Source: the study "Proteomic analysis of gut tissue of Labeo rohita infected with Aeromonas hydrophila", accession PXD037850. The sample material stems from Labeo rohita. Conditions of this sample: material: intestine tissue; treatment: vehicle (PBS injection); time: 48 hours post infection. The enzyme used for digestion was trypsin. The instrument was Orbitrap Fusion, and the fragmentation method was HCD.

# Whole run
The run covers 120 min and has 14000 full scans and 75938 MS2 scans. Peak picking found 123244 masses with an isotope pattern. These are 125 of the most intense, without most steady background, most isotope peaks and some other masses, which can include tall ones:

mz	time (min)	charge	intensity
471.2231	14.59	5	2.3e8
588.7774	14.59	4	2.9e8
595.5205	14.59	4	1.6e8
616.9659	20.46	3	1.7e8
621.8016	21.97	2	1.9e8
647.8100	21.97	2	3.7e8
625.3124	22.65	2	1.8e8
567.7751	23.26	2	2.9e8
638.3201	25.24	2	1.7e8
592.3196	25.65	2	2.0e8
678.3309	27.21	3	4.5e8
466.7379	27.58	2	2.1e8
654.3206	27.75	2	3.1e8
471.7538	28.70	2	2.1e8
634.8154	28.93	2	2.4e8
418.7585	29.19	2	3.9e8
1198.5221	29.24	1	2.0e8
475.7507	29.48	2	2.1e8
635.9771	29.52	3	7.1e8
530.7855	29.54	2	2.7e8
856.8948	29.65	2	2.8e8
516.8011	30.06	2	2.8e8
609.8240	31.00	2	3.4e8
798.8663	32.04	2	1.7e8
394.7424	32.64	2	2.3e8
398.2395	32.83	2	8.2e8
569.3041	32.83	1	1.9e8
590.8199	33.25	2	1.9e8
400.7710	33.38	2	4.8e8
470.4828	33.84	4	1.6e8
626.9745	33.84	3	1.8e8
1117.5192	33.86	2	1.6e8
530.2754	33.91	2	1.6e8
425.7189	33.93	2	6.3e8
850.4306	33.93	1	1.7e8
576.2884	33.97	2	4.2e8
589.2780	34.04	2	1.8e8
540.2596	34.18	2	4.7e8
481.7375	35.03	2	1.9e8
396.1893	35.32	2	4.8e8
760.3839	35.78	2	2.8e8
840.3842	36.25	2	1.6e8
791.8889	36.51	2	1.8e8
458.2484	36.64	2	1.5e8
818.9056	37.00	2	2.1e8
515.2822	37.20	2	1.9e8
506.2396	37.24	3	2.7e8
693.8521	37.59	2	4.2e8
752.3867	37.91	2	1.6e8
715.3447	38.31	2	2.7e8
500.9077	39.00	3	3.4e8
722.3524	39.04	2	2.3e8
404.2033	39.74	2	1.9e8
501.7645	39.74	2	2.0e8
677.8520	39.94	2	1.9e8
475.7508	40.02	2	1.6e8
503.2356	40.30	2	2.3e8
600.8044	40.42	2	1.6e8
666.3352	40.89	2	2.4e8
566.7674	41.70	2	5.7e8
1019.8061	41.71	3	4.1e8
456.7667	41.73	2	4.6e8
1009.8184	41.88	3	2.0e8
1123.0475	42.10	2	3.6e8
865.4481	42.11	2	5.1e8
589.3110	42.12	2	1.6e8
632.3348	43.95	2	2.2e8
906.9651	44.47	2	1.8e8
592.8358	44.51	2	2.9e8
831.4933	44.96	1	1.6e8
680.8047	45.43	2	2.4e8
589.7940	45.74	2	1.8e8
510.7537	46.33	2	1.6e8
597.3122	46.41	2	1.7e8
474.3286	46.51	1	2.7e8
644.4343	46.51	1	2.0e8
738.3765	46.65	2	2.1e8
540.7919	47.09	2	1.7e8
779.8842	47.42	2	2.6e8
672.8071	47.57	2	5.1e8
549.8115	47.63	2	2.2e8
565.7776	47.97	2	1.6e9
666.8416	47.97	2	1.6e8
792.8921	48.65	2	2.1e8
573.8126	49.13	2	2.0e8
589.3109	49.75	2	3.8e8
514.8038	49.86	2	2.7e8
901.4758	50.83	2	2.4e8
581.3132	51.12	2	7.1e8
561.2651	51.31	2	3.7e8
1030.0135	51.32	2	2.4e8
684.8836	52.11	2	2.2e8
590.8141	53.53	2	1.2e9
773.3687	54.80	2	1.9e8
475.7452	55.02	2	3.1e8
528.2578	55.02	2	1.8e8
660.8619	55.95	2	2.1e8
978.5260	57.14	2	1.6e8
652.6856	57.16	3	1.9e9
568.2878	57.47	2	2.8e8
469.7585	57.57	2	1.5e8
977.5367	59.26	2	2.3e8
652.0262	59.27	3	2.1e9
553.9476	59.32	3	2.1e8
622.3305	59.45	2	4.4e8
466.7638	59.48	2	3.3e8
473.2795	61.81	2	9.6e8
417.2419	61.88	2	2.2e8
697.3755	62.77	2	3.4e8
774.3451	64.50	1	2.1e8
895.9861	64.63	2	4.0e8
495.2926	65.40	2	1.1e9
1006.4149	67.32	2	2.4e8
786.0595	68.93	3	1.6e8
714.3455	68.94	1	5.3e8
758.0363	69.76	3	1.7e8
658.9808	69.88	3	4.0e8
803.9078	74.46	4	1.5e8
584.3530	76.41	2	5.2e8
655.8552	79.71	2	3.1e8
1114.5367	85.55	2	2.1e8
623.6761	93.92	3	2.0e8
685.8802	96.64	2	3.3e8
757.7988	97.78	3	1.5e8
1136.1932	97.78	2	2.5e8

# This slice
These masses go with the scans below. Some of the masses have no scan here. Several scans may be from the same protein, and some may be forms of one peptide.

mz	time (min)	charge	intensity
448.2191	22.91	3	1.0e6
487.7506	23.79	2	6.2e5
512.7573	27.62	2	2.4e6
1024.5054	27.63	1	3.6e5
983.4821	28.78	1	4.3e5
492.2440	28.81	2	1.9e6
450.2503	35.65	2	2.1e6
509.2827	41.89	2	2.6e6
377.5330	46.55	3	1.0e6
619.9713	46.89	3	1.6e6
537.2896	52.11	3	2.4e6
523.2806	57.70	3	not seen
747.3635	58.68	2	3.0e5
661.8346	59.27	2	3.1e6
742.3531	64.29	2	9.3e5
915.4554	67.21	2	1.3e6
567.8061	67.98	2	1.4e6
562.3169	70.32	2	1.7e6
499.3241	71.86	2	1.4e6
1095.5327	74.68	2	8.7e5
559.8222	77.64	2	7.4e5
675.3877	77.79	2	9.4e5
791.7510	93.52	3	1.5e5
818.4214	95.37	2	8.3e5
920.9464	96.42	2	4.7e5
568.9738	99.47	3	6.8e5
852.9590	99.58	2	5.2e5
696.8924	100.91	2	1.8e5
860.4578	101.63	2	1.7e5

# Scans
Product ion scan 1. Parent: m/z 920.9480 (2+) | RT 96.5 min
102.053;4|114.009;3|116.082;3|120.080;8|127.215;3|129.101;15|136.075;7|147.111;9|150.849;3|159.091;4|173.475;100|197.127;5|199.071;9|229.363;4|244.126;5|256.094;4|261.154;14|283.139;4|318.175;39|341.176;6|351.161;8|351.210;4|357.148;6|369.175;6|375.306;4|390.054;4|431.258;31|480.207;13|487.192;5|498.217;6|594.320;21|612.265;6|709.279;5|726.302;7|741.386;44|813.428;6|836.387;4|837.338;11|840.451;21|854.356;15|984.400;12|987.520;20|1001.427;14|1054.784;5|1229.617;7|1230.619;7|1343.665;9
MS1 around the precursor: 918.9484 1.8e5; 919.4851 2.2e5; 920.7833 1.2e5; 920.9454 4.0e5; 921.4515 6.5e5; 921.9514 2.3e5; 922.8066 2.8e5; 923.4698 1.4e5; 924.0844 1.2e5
Call: (-17.03)-QLGSENNQFVFYLGNK
Probability: 99%
Next best: none found
Protein: Laminin subunit alpha-3 (H4Q32_000434, A0ABQ8LKR2)
Peak identities:
mz,ion
741.386,y6
318.175,y3
431.258,y4
840.451,y7
594.320,y5
987.520,y8
129.101,y1-H2O
854.356,b8
1001.427,b9
261.154,y2
480.207,b5-H2O
984.400,b9-NH3
837.338,b8-NH3
147.111,y1
1343.665,y11
351.161,b4-H2O
120.080,Imm-F
1230.619,y10 iso1
1229.617,y10
136.075,Imm-Y
726.302,b7
369.175,b4
612.265,b6
357.148,internal-NNQ
498.217,b5
709.279,b7-NH3
197.127,a2
244.126,y2-NH3
102.053,Imm-E

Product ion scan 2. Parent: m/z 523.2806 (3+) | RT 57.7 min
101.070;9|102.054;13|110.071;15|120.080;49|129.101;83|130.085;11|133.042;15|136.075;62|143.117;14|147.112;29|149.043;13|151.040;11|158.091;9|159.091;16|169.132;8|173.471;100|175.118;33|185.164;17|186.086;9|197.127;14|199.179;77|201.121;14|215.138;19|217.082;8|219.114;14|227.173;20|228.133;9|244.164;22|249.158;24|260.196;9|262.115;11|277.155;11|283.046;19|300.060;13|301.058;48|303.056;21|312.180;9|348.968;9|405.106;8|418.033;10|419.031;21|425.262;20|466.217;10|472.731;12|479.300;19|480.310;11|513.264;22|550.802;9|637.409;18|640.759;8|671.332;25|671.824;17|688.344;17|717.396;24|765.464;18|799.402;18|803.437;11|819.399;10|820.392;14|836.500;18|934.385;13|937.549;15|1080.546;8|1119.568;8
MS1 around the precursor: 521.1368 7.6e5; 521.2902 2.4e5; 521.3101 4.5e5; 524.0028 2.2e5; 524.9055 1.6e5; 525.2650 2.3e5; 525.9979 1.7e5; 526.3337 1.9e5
Call: LIDEC(+57.02)TAQIVLHR
Probability: 99%
Next best: none found
Protein: Diaphanous-like protein (ROHU_003626, A0A498NVC4)
Peak identities:
mz,ion
199.179,a2
175.118,y1
671.332,y11 2+
425.262,y3
227.173,b2
637.409,y5
836.500,y7
765.464,y6
688.344,b12-H2O 2+
110.071,Imm-H
937.549,y8
133.042,Imm-C(cam)
102.054,Imm-E
158.091,y1-NH3
101.070,Imm-Q
312.180,y2
405.106,internal-DEC(+57.02)
1080.546,y9-NH3

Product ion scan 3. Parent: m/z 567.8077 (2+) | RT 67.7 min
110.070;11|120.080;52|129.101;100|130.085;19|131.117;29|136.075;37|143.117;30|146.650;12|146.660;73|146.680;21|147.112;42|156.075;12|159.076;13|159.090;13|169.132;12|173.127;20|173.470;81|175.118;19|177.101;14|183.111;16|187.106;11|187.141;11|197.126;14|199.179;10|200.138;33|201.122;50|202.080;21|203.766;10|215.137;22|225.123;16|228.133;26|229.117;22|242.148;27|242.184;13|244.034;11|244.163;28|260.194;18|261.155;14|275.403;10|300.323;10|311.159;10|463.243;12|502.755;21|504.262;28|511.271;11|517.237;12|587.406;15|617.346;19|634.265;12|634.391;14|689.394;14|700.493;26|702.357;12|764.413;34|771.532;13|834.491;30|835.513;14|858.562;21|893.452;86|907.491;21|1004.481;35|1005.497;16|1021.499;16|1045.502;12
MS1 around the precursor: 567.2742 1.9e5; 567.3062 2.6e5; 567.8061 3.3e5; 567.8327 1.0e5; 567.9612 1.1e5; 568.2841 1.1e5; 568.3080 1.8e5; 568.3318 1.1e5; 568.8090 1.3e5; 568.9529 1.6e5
Call: IQEFLDELK
Probability: 99%
Next best: none found
Protein: Laminin subunit alpha-3 (H4Q32_000434, A0ABQ8LKR2)
Peak identities:
mz,ion
129.101,y1-H2O
893.452,y7
120.080,Imm-F
147.112,y1
1004.481,y8-NH3
764.413,y6
504.262,y4
242.148,b2
130.085,y1-NH3
617.346,y5
260.194,y2
225.123,b2-NH3
242.184,y2-H2O

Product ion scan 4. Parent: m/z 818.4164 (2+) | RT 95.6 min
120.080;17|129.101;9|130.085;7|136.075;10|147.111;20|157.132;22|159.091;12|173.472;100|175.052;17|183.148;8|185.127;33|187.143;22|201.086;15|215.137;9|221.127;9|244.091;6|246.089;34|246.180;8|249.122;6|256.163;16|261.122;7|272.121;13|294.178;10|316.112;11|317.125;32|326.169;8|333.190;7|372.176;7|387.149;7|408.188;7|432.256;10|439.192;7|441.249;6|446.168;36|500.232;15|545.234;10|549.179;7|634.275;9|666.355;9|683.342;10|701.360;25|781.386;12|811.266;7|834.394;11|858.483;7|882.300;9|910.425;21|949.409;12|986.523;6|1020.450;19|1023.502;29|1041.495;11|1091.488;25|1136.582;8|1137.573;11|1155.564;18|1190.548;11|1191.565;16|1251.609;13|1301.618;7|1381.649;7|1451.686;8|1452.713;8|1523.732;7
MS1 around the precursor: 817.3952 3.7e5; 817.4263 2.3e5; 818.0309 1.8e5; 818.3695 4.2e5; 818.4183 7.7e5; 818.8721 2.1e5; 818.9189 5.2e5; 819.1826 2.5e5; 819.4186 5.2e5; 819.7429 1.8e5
Call: IAAEDLLEDSFWVK
Probability: 99%
Next best: none found
Protein: Diaphanous-like protein (ROHU_003626, A0A498NVC4)
Peak identities:
mz,ion
185.127,b2
1023.502,y8
157.132,a2
910.425,y7
147.111,y1
120.080,Imm-F
256.163,b3
500.232,b5
272.121,internal-AAE
1251.609,y10
159.091,Imm-W
781.386,y6
316.112,internal-AED
432.256,y3
129.101,y1-H2O
666.355,y5
1136.582,y9
246.180,y2
1451.686,y12
387.149,internal-AAED
130.085,y1-NH3

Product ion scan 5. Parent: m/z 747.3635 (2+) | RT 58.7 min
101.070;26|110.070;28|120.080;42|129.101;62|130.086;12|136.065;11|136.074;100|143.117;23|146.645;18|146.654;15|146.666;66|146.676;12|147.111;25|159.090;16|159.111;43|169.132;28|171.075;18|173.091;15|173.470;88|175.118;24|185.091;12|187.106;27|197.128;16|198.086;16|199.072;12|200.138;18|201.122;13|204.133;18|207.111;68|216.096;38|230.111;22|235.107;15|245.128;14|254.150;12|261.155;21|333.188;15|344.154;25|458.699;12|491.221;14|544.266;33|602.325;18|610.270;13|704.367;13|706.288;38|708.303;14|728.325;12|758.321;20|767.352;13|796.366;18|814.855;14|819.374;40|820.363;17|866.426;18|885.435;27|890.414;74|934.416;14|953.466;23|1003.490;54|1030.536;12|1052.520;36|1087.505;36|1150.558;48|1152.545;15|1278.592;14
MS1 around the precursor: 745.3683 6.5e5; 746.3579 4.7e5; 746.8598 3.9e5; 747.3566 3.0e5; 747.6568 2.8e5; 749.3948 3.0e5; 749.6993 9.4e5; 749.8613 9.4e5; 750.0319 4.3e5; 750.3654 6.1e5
Call: SQQFLALC(+57.02)AQDGR
Probability: 99%
Next best: none found
Protein: WD repeat-containing protein 43 (H4Q32_011045, A0ABQ8LVB4)
Peak identities:
mz,ion
890.414,y8
1003.490,y9
1150.558,y10
120.080,Imm-F
819.374,y7
706.288,y6
216.096,b2
101.070,Imm-Q
344.154,b3
175.118,y1
198.086,b2-H2O
491.221,b4
199.072,b2-NH3

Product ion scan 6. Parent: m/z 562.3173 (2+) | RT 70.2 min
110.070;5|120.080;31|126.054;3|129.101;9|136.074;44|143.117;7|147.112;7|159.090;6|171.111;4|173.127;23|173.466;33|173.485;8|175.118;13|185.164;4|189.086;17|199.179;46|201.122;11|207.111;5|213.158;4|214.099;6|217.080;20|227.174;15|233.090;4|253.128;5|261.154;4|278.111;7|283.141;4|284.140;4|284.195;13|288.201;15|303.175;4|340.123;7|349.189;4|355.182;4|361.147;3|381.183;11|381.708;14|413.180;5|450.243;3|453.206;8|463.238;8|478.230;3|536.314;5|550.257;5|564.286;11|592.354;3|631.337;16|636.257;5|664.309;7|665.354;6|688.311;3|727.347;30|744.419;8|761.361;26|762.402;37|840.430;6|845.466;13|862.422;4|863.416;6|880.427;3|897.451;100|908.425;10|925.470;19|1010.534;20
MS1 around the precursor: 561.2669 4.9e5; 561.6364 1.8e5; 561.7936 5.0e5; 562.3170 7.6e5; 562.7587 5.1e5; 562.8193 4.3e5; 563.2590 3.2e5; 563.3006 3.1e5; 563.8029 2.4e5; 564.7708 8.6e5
Call: ILGLYNFQR
Probability: 99%
Next best: none found
Protein: Laminin subunit alpha-3 (H4Q32_000434, A0ABQ8LKR2)
Peak identities:
mz,ion
897.451,y7
199.179,a2
136.074,Imm-Y
120.080,Imm-F
727.347,y5
1010.534,y8
227.174,b2
284.195,b3
175.118,y1
564.286,y4
278.111,internal-YN
143.117,internal-LG-CO
840.430,y6
171.111,internal-LG
303.175,y2
450.243,y3
880.427,y7-NH3

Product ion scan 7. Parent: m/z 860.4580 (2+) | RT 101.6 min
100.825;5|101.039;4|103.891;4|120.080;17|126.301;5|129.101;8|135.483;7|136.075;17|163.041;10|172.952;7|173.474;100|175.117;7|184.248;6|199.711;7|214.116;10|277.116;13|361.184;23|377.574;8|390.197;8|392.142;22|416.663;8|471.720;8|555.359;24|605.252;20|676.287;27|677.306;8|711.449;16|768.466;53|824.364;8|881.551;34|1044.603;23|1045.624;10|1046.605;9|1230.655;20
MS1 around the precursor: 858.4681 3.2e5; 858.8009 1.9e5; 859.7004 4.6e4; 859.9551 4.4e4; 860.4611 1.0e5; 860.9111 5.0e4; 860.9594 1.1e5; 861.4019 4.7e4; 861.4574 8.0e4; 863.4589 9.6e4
Call: (+43.01)-GLFEDAYIGGVPLAVR
Probability: 90%
Next best: none found
Protein: Laminin subunit alpha-3 (H4Q32_000434, A0ABQ8LKR2)
Peak identities:
mz,ion
768.466,y8
881.551,y9
676.287,b6
555.359,y5
1044.603,y10
361.184,b3
392.142,internal-FED
605.252,b5
120.080,Imm-F
136.075,Imm-Y
711.449,y7
277.116,internal-FE
214.116,b2
390.197,internal-LFE
175.117,y1

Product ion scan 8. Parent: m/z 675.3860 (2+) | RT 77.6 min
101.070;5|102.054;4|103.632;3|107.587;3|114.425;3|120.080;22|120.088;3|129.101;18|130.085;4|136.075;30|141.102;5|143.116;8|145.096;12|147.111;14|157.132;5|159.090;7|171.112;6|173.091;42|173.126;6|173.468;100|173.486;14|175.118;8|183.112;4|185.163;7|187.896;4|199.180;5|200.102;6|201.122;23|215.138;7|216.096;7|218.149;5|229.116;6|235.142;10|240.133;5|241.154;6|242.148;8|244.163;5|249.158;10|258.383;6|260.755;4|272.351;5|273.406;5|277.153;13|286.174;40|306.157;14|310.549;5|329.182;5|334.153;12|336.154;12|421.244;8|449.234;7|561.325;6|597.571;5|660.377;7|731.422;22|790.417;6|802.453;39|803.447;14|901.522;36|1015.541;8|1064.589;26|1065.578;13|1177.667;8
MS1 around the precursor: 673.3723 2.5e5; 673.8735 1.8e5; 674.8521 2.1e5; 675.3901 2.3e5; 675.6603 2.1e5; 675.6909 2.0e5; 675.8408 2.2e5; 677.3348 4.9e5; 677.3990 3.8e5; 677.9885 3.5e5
Call: TALYVAAVETLAK
Probability: 99%
Next best: none found
Protein: Acyl-CoA dehydrogenase family member 11 (ROHU_019412, A0A498N594)
Peak identities:
mz,ion
173.091,b2
286.174,b3
802.453,y8
901.522,y9
136.075,Imm-Y
1064.589,y10
201.122,y2-NH3
731.422,y7
129.101,y1-H2O
147.111,y1
277.153,internal-LY
145.096,a2
249.158,internal-LY-CO
242.148,internal-VAA
143.116,internal-VA-CO
1177.667,y11
215.138,internal-TL
449.234,b4
660.377,y6
171.112,internal-VA
229.116,internal-VE
561.325,y5
218.149,y2
130.085,y1-NH3
102.054,Imm-E

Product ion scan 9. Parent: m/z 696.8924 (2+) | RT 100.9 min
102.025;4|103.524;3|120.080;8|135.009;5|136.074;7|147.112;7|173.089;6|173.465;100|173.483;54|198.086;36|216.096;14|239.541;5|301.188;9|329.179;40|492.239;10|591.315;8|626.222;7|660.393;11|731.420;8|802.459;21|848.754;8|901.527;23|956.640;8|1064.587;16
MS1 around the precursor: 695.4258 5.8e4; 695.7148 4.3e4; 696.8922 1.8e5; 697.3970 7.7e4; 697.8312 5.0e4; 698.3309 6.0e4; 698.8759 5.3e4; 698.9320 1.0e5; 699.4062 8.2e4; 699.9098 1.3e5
Against scan 8, this peptide measures about 43.01 Da heavier. Recurring here: scan 8's y1, y7, y8, y9 and y10. Shifted by that mass: that scan's b2 to 216.096, b3 to 329.179, b4 to 492.239.
Call: (+43.01)-TALYVAAVETLAK
Probability: 90%
Next best: none found
Protein: Acyl-CoA dehydrogenase family member 11 (ROHU_019412, A0A498N594)
Peak identities:
mz,ion
329.179,b3
198.086,b2-H2O
901.527,y9
802.459,y8
1064.587,y10
216.096,b2
660.393,y6
492.239,b4
301.188,a3
591.315,b5
731.420,y7
136.074,Imm-Y
147.112,y1

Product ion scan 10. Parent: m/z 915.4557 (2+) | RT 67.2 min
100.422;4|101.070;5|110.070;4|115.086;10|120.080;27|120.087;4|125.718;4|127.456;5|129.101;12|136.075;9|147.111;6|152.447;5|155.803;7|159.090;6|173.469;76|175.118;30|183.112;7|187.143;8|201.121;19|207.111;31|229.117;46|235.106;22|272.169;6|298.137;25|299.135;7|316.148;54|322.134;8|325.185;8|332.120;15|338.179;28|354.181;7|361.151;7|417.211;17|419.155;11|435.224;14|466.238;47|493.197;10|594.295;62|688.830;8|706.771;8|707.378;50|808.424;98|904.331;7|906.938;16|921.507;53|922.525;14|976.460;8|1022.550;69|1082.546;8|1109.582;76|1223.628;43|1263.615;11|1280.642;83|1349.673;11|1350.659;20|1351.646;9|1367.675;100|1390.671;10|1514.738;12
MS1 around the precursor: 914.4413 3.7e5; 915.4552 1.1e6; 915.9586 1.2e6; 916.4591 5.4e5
Call: LDSFSGNSTLTLQQYR
Probability: 99%
Next best: none found
Protein: Acyl-CoA dehydrogenase family member 11 (ROHU_019412, A0A498N594)
Peak identities:
mz,ion
1367.675,y12
808.424,y6
1280.642,y11
1109.582,y9
1022.550,y8
594.295,y4
316.148,b3
921.507,y7
707.378,y5
466.238,y3
229.117,b2
1223.628,y10
207.111,internal-SF-CO
175.118,y1
338.179,y2
120.080,Imm-F
298.137,b3-H2O
235.106,internal-SF
1350.659,y12-NH3
201.121,a2
906.938,prec-NH3 2+
1514.738,y13
1263.615,y11-NH3
1349.673,y12-H2O
136.075,Imm-Y
322.134,internal-SFS
101.070,Imm-Q

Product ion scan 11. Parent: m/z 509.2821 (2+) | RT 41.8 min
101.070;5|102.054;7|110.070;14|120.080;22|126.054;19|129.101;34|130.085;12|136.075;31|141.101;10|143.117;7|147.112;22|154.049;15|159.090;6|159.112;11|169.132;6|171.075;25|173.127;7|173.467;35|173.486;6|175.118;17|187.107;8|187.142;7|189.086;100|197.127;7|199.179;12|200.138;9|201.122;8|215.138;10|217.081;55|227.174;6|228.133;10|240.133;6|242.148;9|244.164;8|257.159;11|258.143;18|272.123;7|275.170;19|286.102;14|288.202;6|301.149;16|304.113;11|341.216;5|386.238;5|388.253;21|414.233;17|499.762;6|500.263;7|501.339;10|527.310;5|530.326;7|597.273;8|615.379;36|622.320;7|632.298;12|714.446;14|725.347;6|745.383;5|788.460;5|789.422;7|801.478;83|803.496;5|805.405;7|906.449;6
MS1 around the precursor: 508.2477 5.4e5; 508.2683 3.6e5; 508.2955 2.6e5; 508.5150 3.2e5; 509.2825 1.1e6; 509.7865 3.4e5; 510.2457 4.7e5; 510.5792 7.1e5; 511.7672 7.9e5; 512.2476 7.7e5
Call: SESVNLLQK
Probability: 99%
Next best: none found
Protein: Laminin subunit alpha-3 (H4Q32_000434, A0ABQ8LKR2)
Peak identities:
mz,ion
189.086,a2
801.478,y7
217.081,b2
615.379,y5
129.101,y1-H2O
147.112,y1
388.253,y3
275.170,y2
258.143,y2-NH3
414.233,internal-SVNL
301.149,internal-SVN
286.102,b3-H2O
714.446,y6
199.179,internal-LL-CO
130.085,y1-NH3
257.159,y2-H2O
304.113,b3
159.112,internal-SV-CO
228.133,internal-NL
501.339,y4
200.138,internal-NL-CO
242.148,internal-LQ
187.107,internal-SV
102.054,Imm-E
227.174,internal-LL
341.216,internal-NLL
101.070,Imm-Q

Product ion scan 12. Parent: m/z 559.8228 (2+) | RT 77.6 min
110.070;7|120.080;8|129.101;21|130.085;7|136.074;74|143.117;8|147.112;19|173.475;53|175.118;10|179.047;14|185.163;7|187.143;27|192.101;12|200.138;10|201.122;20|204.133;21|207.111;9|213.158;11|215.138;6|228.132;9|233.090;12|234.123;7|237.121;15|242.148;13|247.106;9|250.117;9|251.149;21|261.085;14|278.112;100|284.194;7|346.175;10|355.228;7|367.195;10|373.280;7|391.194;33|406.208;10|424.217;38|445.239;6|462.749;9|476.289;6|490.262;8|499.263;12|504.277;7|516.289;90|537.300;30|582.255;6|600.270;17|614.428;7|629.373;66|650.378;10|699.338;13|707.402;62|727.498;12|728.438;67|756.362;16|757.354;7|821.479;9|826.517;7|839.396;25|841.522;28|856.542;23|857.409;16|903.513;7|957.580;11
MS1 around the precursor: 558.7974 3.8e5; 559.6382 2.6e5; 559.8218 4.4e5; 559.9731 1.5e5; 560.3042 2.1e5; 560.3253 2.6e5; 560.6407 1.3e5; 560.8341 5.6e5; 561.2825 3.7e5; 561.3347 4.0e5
Call: YNIVLPPFR
Probability: 99%
Next best: none found
Protein: Laminin subunit alpha-3 (H4Q32_000434, A0ABQ8LKR2)
Peak identities:
mz,ion
278.112,b2
516.289,y4
136.074,Imm-Y
728.438,y6
629.373,y5
391.194,b3
841.522,y7
261.085,b2-NH3
499.263,y4-NH3
213.158,internal-IV
200.138,internal-NI-CO
175.118,y1
228.132,internal-NI
250.117,a2
490.262,b4
120.080,Imm-F
185.163,internal-IV-CO

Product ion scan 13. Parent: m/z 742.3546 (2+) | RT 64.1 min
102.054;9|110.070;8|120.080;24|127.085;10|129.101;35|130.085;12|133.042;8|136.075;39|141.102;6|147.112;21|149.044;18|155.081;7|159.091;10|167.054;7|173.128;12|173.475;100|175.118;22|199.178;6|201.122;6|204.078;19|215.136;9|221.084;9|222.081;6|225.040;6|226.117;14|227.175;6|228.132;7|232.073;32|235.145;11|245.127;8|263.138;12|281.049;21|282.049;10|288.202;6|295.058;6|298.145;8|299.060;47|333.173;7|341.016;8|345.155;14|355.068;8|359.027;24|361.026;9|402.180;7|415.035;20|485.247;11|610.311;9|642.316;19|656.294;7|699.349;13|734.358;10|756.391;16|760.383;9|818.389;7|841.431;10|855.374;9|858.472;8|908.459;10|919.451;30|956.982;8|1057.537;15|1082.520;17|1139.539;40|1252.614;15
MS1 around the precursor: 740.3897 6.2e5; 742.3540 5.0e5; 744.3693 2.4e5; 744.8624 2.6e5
Call: C(+57.02)ALGYYGNPLAER
Probability: 99%
Next best: none found
Protein: Laminin subunit alpha-3 (H4Q32_000434, A0ABQ8LKR2)
Peak identities:
mz,ion
1139.539,y10
136.075,Imm-Y
232.073,b2
919.451,y8
175.118,y1
204.078,a2
1082.520,y9
756.391,y7
1252.614,y11
345.155,b3
102.054,Imm-E
133.042,a1
402.180,b4

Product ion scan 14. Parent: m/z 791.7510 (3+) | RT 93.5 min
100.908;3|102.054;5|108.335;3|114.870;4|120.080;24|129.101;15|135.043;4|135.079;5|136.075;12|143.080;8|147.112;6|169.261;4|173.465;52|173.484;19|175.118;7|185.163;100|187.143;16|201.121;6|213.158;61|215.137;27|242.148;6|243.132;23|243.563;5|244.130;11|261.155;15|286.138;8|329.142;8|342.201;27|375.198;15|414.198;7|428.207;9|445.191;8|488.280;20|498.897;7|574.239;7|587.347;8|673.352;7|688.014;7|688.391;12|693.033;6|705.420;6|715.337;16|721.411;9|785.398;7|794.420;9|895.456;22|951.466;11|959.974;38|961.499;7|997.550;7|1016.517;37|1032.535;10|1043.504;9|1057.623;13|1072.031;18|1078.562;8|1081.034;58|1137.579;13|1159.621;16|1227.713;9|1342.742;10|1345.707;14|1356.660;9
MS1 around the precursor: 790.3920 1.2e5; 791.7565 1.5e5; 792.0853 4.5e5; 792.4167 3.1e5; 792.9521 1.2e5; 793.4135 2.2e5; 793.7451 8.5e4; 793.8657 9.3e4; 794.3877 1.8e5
Call: VLELESDLESVKDDLTVLNNK
Probability: 99%
Next best: none found
Protein: Laminin subunit alpha-3 (H4Q32_000434, A0ABQ8LKR2)
Peak identities:
mz,ion
185.163,a2
213.158,b2
1081.034,y19 2+
959.974,y17 2+
1016.517,y18 2+
342.201,b3
215.137,internal-LT
243.132,internal-LE
895.456,y16 2+
488.280,y4
1072.031,y19-H2O 2+
1159.621,y10
187.143,internal-LT-CO
129.101,y1-H2O
375.198,y3
261.155,y2
1345.707,y12
1137.579,y20 2+
688.391,y6
244.130,y2-NH3
951.466,y17-NH3 2+
794.420,y14 2+
587.347,y5
445.191,internal-LESD
201.121,internal-TV
147.112,y1
102.054,Imm-E

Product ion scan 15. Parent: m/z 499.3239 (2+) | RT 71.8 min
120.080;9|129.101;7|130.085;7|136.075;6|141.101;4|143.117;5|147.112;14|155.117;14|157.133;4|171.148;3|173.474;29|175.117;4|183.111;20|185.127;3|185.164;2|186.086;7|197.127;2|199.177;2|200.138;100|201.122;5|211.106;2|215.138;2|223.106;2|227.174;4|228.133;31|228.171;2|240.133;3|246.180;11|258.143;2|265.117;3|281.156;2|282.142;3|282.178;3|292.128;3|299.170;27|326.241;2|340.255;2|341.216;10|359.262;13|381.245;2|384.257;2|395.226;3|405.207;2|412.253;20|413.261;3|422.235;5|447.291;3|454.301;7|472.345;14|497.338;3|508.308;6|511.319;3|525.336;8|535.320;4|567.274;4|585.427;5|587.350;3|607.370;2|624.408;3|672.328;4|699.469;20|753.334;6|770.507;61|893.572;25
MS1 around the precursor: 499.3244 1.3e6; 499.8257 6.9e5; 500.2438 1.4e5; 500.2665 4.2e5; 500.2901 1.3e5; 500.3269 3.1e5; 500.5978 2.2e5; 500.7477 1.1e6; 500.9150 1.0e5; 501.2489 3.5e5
Call: NLANILLVK
Probability: 99%
Next best: none found
Protein: Laminin subunit alpha-3 (H4Q32_000434, A0ABQ8LKR2)
Peak identities:
mz,ion
200.138,a2
770.507,y7
228.133,b2
299.170,b3
699.469,y6
412.253,internal-LANI
472.345,y4
147.112,y1
359.262,y3
246.180,y2
341.216,internal-NIL
186.086,internal-AN
454.301,internal-NILL
129.101,y1-H2O
130.085,y1-NH3
585.427,y5
227.174,internal-IL
157.133,internal-LA-CO
282.142,b3-NH3
185.127,internal-LA
340.255,internal-ILL
211.106,b2-NH3
199.177,internal-IL-CO
326.241,internal-LLV
281.156,b3-H2O

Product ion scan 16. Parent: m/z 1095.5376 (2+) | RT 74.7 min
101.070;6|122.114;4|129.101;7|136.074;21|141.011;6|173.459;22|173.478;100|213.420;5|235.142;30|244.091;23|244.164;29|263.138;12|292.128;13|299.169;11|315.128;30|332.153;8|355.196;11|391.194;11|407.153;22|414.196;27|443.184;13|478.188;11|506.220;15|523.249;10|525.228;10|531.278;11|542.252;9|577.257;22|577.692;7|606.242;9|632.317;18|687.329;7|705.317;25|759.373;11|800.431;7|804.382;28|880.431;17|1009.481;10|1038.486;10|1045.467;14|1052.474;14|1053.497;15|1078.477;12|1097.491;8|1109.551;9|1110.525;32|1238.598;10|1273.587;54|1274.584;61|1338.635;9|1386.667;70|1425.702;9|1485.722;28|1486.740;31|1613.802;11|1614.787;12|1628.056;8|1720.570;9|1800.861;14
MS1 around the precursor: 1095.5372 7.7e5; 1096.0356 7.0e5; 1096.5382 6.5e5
Call: VYQDAQVIYTETFTSAEPK
Probability: 99%
Next best: none found
Protein: Laminin subunit alpha-3 (H4Q32_000434, A0ABQ8LKR2)
Peak identities:
mz,ion
1386.667,y12
1274.584,y11 iso1
1273.587,y11
1110.525,y10
315.128,internal-QDA
235.142,a2
244.164,y2
804.382,b7
1485.722,y13
414.196,internal-DAQV
705.317,b6
244.091,internal-QD
577.257,b5
407.153,internal-YQD
136.074,Imm-Y
632.317,y6
880.431,y8
506.220,b4
443.184,internal-QDAQ
292.128,internal-YQ
263.138,b2
355.196,y3-H2O
531.278,y5
299.169,internal-AQV
478.188,internal-YQDA
391.194,b3
1613.802,y14
1009.481,y9
129.101,y1-H2O
101.070,Imm-Q

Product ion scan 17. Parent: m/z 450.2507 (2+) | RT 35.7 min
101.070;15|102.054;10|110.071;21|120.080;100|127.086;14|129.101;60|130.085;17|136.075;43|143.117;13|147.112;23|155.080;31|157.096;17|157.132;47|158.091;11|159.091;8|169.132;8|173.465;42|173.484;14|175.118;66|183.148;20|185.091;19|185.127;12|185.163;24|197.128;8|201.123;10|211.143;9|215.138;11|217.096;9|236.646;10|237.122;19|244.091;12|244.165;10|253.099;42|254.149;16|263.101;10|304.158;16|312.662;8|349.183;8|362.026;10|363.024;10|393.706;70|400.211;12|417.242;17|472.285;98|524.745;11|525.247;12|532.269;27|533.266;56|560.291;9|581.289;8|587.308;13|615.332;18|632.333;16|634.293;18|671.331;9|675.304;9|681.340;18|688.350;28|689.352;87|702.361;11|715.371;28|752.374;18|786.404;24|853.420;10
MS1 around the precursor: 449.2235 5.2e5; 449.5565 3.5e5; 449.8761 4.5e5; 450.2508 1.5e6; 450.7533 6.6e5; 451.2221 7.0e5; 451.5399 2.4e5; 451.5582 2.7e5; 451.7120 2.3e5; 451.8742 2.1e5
Call: LPGVSAAER
Probability: 95%
Next best: none found
Protein: Acyl-CoA dehydrogenase family member 11 (ROHU_019412, A0A498N594)
Peak identities:
mz,ion
689.352,y7
393.706,y8 2+
175.118,y1
533.266,y5
786.404,y8
183.148,a2
632.333,y6
304.158,y2
254.149,internal-PGV
158.091,y1-NH3
102.054,Imm-E
211.143,b2

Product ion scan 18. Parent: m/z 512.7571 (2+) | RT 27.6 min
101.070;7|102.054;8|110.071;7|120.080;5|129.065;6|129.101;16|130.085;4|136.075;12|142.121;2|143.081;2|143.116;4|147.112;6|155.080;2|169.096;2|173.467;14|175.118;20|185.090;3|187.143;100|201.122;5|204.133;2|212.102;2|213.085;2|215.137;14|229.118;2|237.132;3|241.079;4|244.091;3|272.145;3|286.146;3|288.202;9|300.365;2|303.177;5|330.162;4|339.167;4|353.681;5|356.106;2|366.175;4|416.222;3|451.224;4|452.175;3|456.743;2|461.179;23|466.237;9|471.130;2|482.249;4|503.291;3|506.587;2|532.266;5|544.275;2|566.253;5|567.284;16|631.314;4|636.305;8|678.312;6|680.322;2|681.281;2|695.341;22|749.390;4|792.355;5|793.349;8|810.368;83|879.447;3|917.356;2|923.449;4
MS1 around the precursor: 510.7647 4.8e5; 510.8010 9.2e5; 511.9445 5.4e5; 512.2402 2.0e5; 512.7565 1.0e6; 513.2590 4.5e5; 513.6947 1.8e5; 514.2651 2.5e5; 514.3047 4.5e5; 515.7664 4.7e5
Call: TLDQTYQR
Probability: 99%
Next best: none found
Protein: Laminin subunit alpha-3 (H4Q32_000434, A0ABQ8LKR2)
Peak identities:
mz,ion
187.143,a2
810.368,y6
695.341,y5
175.118,y1
567.284,y4
215.137,b2
136.075,Imm-Y
466.237,y3
101.070,Imm-Q
678.312,y5-NH3
201.122,internal-LD-CO
303.177,y2
792.355,y6-H2O
923.449,y7
330.162,b3
339.167,y5-H2O 2+
286.146,y2-NH3
244.091,internal-DQ
229.118,internal-LD

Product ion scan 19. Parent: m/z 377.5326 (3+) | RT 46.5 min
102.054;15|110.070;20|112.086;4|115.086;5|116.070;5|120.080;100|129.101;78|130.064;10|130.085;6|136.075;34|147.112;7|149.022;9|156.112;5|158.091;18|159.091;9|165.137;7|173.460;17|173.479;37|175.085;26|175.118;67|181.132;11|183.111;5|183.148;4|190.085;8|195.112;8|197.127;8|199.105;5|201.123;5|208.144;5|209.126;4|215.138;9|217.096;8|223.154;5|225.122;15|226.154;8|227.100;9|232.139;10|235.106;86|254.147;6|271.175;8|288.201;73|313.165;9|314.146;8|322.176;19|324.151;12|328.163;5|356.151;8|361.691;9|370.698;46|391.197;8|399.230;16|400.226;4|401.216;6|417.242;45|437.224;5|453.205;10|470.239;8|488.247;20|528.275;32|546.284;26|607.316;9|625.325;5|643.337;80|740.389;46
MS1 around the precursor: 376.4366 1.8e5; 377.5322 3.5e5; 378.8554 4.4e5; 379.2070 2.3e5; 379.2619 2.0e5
Call: DFKPPEELR
Probability: 99%
Next best: none found
Protein: Laminin subunit alpha-3 (H4Q32_000434, A0ABQ8LKR2)
Peak identities:
mz,ion
120.080,Imm-F
235.106,a2
643.337,y5
288.201,y2
175.118,y1
740.389,y6
370.698,y6 2+
417.242,y3
528.275,y4-H2O
546.284,y4
488.247,b4
322.176,y5 2+
158.091,y1-NH3
399.230,y3-H2O
102.054,Imm-E
324.151,internal-PPE
313.165,y5-H2O 2+
361.691,y6-H2O 2+
227.100,internal-PE
195.112,internal-PP
271.175,y2-NH3
470.239,b4-H2O
391.197,b3
226.154,internal-KP
625.325,y5-H2O
199.105,internal-PE-CO
112.086,Imm-R-NH3
209.126,y3 2+

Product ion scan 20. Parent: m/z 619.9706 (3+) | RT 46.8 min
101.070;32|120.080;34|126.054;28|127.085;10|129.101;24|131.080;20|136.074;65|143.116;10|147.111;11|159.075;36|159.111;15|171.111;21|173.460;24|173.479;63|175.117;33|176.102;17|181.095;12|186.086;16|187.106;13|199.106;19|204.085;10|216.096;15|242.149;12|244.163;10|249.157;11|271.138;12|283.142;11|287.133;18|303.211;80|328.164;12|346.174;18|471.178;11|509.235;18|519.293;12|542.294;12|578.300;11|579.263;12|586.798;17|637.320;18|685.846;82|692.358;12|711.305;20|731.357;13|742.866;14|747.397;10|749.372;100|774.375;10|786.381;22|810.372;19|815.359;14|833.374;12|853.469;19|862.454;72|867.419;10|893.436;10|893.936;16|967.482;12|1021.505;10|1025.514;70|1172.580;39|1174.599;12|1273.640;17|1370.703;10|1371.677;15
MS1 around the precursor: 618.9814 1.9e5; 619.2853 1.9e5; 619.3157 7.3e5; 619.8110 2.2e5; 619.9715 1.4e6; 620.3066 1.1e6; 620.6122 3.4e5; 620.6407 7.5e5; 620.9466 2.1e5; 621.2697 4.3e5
Call: TGQSNPTFYIETTDKR
Probability: 99%
Next best: none found
Protein: Acyl-CoA dehydrogenase family member 11 (ROHU_019412, A0A498N594)
Peak identities:
mz,ion
749.372,y6
685.846,y11 2+
303.211,y2
862.454,y7
1025.514,y8
136.074,Imm-Y
1172.580,y9
159.075,b2
120.080,Imm-F
175.117,y1
101.070,Imm-Q
786.381,y13 2+
171.111,internal-PT-CO
131.080,a2
199.106,internal-PT
509.235,internal-PTFY
287.133,b3
637.320,y10 2+
346.174,internal-PTF
586.798,y9 2+
1273.640,y10
186.086,internal-GQ
216.096,internal-QS
742.866,y12 2+
815.359,b8-H2O
731.357,y6-H2O
328.164,internal-PTF-H2O
181.095,internal-PT-H2O
833.374,b8
471.178,b5-NH3

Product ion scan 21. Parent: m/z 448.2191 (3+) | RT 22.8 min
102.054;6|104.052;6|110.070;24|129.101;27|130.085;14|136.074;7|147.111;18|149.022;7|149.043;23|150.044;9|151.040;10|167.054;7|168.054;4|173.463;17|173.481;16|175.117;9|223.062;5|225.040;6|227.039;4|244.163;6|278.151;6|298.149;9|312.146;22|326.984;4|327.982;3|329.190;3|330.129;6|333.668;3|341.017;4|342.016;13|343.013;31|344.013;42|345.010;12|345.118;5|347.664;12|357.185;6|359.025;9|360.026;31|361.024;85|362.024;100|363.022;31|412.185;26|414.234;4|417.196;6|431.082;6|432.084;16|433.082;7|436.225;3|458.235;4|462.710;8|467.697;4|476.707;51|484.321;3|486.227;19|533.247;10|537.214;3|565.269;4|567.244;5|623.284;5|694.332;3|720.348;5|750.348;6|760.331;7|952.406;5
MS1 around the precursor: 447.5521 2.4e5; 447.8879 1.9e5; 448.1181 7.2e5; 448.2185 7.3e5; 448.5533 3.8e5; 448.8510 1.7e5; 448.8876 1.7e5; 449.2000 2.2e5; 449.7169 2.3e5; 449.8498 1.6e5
Call: RAEEHAEELMK
Probability: 99%
Next best: none found
Protein: Laminin subunit alpha-3 (H4Q32_000434, A0ABQ8LKR2)
Peak identities:
mz,ion
476.707,b8 2+
129.101,y1-H2O
412.185,b7 2+
110.070,Imm-H
312.146,b5 2+
486.227,b4
147.111,y1
130.085,y1-NH3
347.664,b6 2+
533.247,b9 2+
278.151,y2
104.052,Imm-M
357.185,b3
102.054,Imm-E
330.129,internal-AEE
623.284,b5
720.348,y6
952.406,b8
467.697,b8-H2O 2+
458.235,a4
329.190,a3

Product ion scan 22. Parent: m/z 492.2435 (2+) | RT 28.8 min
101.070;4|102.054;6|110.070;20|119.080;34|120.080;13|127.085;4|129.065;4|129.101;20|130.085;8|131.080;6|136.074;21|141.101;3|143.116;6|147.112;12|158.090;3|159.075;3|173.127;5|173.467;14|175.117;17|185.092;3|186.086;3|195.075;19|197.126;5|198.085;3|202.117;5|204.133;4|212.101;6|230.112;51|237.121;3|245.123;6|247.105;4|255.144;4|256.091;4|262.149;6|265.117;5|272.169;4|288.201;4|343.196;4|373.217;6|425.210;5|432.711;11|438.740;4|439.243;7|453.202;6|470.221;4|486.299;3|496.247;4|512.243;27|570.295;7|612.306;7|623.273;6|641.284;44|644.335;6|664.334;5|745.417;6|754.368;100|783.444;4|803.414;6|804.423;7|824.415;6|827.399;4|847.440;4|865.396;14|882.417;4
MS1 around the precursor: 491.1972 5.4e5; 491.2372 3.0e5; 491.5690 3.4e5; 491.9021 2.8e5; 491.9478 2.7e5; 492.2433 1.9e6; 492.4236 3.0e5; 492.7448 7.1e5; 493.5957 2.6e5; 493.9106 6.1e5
Call: TQLESYSR
Probability: 99%
Next best: none found
Protein: Laminin subunit alpha-3 (H4Q32_000434, A0ABQ8LKR2)
Peak identities:
mz,ion
754.368,y6
230.112,b2
641.284,y5
512.243,y4
136.074,Imm-Y
175.117,y1
865.396,y7-NH3
432.711,y7-H2O 2+
262.149,y2
212.101,b2-H2O
102.054,Imm-E
245.123,y2-NH3
623.273,y5-H2O
425.210,y3
202.117,a2
101.070,Imm-Q
882.417,y7
343.196,b3
158.090,y1-NH3

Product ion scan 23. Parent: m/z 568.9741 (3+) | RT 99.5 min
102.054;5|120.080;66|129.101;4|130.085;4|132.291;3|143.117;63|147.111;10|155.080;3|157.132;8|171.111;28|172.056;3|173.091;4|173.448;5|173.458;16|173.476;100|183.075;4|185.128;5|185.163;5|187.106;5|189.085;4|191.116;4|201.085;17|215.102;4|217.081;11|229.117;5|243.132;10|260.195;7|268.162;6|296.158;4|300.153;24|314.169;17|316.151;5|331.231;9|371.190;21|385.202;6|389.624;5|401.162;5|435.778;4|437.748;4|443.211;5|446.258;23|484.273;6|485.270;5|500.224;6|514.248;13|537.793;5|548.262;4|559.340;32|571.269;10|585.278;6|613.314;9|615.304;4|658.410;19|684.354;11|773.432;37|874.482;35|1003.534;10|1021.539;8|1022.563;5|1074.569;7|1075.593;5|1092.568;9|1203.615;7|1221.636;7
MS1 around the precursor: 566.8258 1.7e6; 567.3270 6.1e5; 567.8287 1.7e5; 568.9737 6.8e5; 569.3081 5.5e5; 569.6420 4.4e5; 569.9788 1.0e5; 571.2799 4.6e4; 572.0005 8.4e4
Call: AVEAIEAFTDVIDAIK
Probability: 99%
Next best: none found
Protein: a variant or close relative of Laminin subunit alpha-3 (H4Q32_000434, A0ABQ8LKR2)
Peak identities:
mz,ion
120.080,Imm-F
143.117,a2
773.432,y7
874.482,y8
559.340,y5
171.111,b2
300.153,b3
446.258,y4
371.190,b4
658.410,y6
201.085,internal-EA
314.169,internal-EAI
684.354,b7
217.081,internal-TD
243.132,internal-IE
147.111,y1
1003.534,y9-H2O
613.314,b6
331.231,y3
1021.539,y9
157.132,internal-AI-CO
1074.569,y10-H2O
1203.615,y11-H2O
1221.636,y11
260.195,y2
484.273,b5
385.202,internal-AIEA
185.128,internal-AI
102.054,Imm-E
187.106,internal-DV-CO
229.117,internal-VE
443.211,internal-EAIE
537.793,y10-H2O 2+
296.158,internal-EAI-H2O
130.085,y1-NH3
189.085,internal-TD-CO
183.075,internal-EA-H2O
129.101,y1-H2O
173.091,internal-EA-CO
215.102,internal-DV
437.748,y8 2+

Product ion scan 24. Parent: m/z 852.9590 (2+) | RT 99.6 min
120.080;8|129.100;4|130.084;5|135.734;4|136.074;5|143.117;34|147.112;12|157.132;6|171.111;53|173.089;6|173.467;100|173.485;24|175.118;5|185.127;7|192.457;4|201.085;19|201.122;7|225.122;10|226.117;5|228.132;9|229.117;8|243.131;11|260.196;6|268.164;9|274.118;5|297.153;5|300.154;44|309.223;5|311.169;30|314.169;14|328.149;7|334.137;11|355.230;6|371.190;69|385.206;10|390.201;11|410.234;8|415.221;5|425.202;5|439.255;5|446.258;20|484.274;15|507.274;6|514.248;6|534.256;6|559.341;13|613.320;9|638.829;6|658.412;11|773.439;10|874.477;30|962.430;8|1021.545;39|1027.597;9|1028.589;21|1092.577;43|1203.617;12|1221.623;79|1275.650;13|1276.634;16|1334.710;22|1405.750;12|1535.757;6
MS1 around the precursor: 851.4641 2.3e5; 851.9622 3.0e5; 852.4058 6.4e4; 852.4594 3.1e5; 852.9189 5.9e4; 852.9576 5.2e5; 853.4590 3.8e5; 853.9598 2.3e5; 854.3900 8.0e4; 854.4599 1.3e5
Same neutral mass as scan 23, in a different charge state and at about the same time. The peaks in common include that scan's y2, y4, y5, y6, y7, y8, y9 and y11.
Call: AVEAIEAFTDVIDAIK
Probability: 99%
Next best: none found
Protein: a variant or close relative of Laminin subunit alpha-3 (H4Q32_000434, A0ABQ8LKR2)
Peak identities:
mz,ion
1221.623,y11
371.190,b4
171.111,b2
300.154,b3
1092.577,y10
1021.545,y9
143.117,a2
874.477,y8
1334.710,y12
446.258,y4
201.085,internal-EA
484.274,b5
314.169,internal-EAI
559.341,y5
1203.617,y11-H2O
147.112,y1
1405.750,y13
243.131,internal-IE
658.412,y6
225.122,internal-IE-H2O
773.439,y7
385.206,internal-AIEA
613.320,b6
229.117,internal-VE
120.080,Imm-F
185.127,internal-AI
201.122,internal-VE-CO
173.089,internal-EA-CO
260.196,y2
157.132,internal-AI-CO
130.084,y1-NH3
129.100,y1-H2O

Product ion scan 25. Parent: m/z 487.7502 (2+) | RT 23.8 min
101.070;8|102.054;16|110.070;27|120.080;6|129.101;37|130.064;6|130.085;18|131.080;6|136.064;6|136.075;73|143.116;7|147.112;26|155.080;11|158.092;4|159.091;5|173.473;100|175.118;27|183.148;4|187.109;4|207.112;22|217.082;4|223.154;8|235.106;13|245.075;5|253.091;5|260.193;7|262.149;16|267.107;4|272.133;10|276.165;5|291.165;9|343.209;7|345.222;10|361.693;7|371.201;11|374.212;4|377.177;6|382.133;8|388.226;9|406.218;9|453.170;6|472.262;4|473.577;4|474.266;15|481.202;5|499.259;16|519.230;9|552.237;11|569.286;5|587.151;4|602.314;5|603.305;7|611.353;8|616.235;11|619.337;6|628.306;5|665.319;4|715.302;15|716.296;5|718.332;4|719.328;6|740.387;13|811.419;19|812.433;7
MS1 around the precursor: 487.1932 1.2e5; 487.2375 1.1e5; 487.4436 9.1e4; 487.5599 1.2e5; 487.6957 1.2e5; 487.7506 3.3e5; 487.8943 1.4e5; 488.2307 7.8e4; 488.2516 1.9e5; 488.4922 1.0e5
Call: YAEHDVIK
Probability: 99%
Next best: none found
Protein: Laminin subunit alpha-3 (H4Q32_000434, A0ABQ8LKR2)
Peak identities:
mz,ion
136.075,Imm-Y
129.101,y1-H2O
110.070,Imm-H
147.112,y1
207.112,a2
811.419,y7
130.085,y1-NH3
102.054,Imm-E
715.302,b6
235.106,b2
740.387,y6
616.235,b5
406.218,y7 2+
382.133,internal-EHD
611.353,y5
260.193,y2
361.693,y6-H2O 2+
453.170,internal-AEHD
481.202,internal-EHDV

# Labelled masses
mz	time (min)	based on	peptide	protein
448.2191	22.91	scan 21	RAEEHAEELMK	Laminin subunit alpha-3 (A0ABQ8LKR2)
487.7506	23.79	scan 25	YAEHDVIK	Laminin subunit alpha-3 (A0ABQ8LKR2)
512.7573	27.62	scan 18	TLDQTYQR	Laminin subunit alpha-3 (A0ABQ8LKR2)
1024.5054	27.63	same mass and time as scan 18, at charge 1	TLDQTYQR	Laminin subunit alpha-3 (A0ABQ8LKR2)
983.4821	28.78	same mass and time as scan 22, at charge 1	TQLESYSR	Laminin subunit alpha-3 (A0ABQ8LKR2)
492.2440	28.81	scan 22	TQLESYSR	Laminin subunit alpha-3 (A0ABQ8LKR2)
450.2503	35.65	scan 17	LPGVSAAER	Acyl-CoA dehydrogenase family member 11 (A0A498N594)
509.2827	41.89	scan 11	SESVNLLQK	Laminin subunit alpha-3 (A0ABQ8LKR2)
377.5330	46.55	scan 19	DFKPPEELR	Laminin subunit alpha-3 (A0ABQ8LKR2)
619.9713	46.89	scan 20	TGQSNPTFYIETTDKR	Acyl-CoA dehydrogenase family member 11 (A0A498N594)
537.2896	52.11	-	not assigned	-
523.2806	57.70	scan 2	LIDEC(+57.02)TAQIVLHR	Diaphanous-like protein (A0A498NVC4)
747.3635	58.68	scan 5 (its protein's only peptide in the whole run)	SQQFLALC(+57.02)AQDGR	WD repeat-containing protein 43 (A0ABQ8LVB4) (rests on one peptide)
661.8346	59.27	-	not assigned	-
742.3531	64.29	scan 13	C(+57.02)ALGYYGNPLAER	Laminin subunit alpha-3 (A0ABQ8LKR2)
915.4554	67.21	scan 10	LDSFSGNSTLTLQQYR	Acyl-CoA dehydrogenase family member 11 (A0A498N594)
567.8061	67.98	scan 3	IQEFLDELK	Laminin subunit alpha-3 (A0ABQ8LKR2)
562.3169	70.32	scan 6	ILGLYNFQR	Laminin subunit alpha-3 (A0ABQ8LKR2)
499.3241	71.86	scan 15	NLANILLVK	Laminin subunit alpha-3 (A0ABQ8LKR2)
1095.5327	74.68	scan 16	VYQDAQVIYTETFTSAEPK	Laminin subunit alpha-3 (A0ABQ8LKR2)
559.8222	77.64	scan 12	YNIVLPPFR	Laminin subunit alpha-3 (A0ABQ8LKR2)
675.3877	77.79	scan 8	TALYVAAVETLAK	Acyl-CoA dehydrogenase family member 11 (A0A498N594)
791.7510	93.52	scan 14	VLELESDLESVKDDLTVLNNK	Laminin subunit alpha-3 (A0ABQ8LKR2)
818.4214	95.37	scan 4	IAAEDLLEDSFWVK	Diaphanous-like protein (A0A498NVC4)
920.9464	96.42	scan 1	(-17.03)-QLGSENNQFVFYLGNK	Laminin subunit alpha-3 (A0ABQ8LKR2)
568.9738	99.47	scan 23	AVEAIEAFTDVIDAIK	a variant or close relative of Laminin subunit alpha-3 (A0ABQ8LKR2)
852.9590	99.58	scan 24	AVEAIEAFTDVIDAIK	a variant or close relative of Laminin subunit alpha-3 (A0ABQ8LKR2)
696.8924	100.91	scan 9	(+43.01)-TALYVAAVETLAK	Acyl-CoA dehydrogenase family member 11 (A0A498N594)
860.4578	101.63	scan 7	(+43.01)-GLFEDAYIGGVPLAVR	Laminin subunit alpha-3 (A0ABQ8LKR2)

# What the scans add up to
- Scans 1, 3, 6, 7, 11, 12, 13, 14, 15, 16, 18, 19, 21, 22, 23, 24 and 25: 16 peptides of Laminin subunit alpha-3 (H4Q32_000434, A0ABQ8LKR2) or of its close relatives.
- Scans 2 and 4: 2 peptides of Diaphanous-like protein (ROHU_003626, A0A498NVC4). These scans cover residues 343-355 and 662-675 of its 708 residues.
- Scans 8, 9, 10, 17 and 20: 4 peptides of Acyl-CoA dehydrogenase family member 11 (ROHU_019412, A0A498N594). These scans cover residues 27-58 and 124-145 of its 509 residues.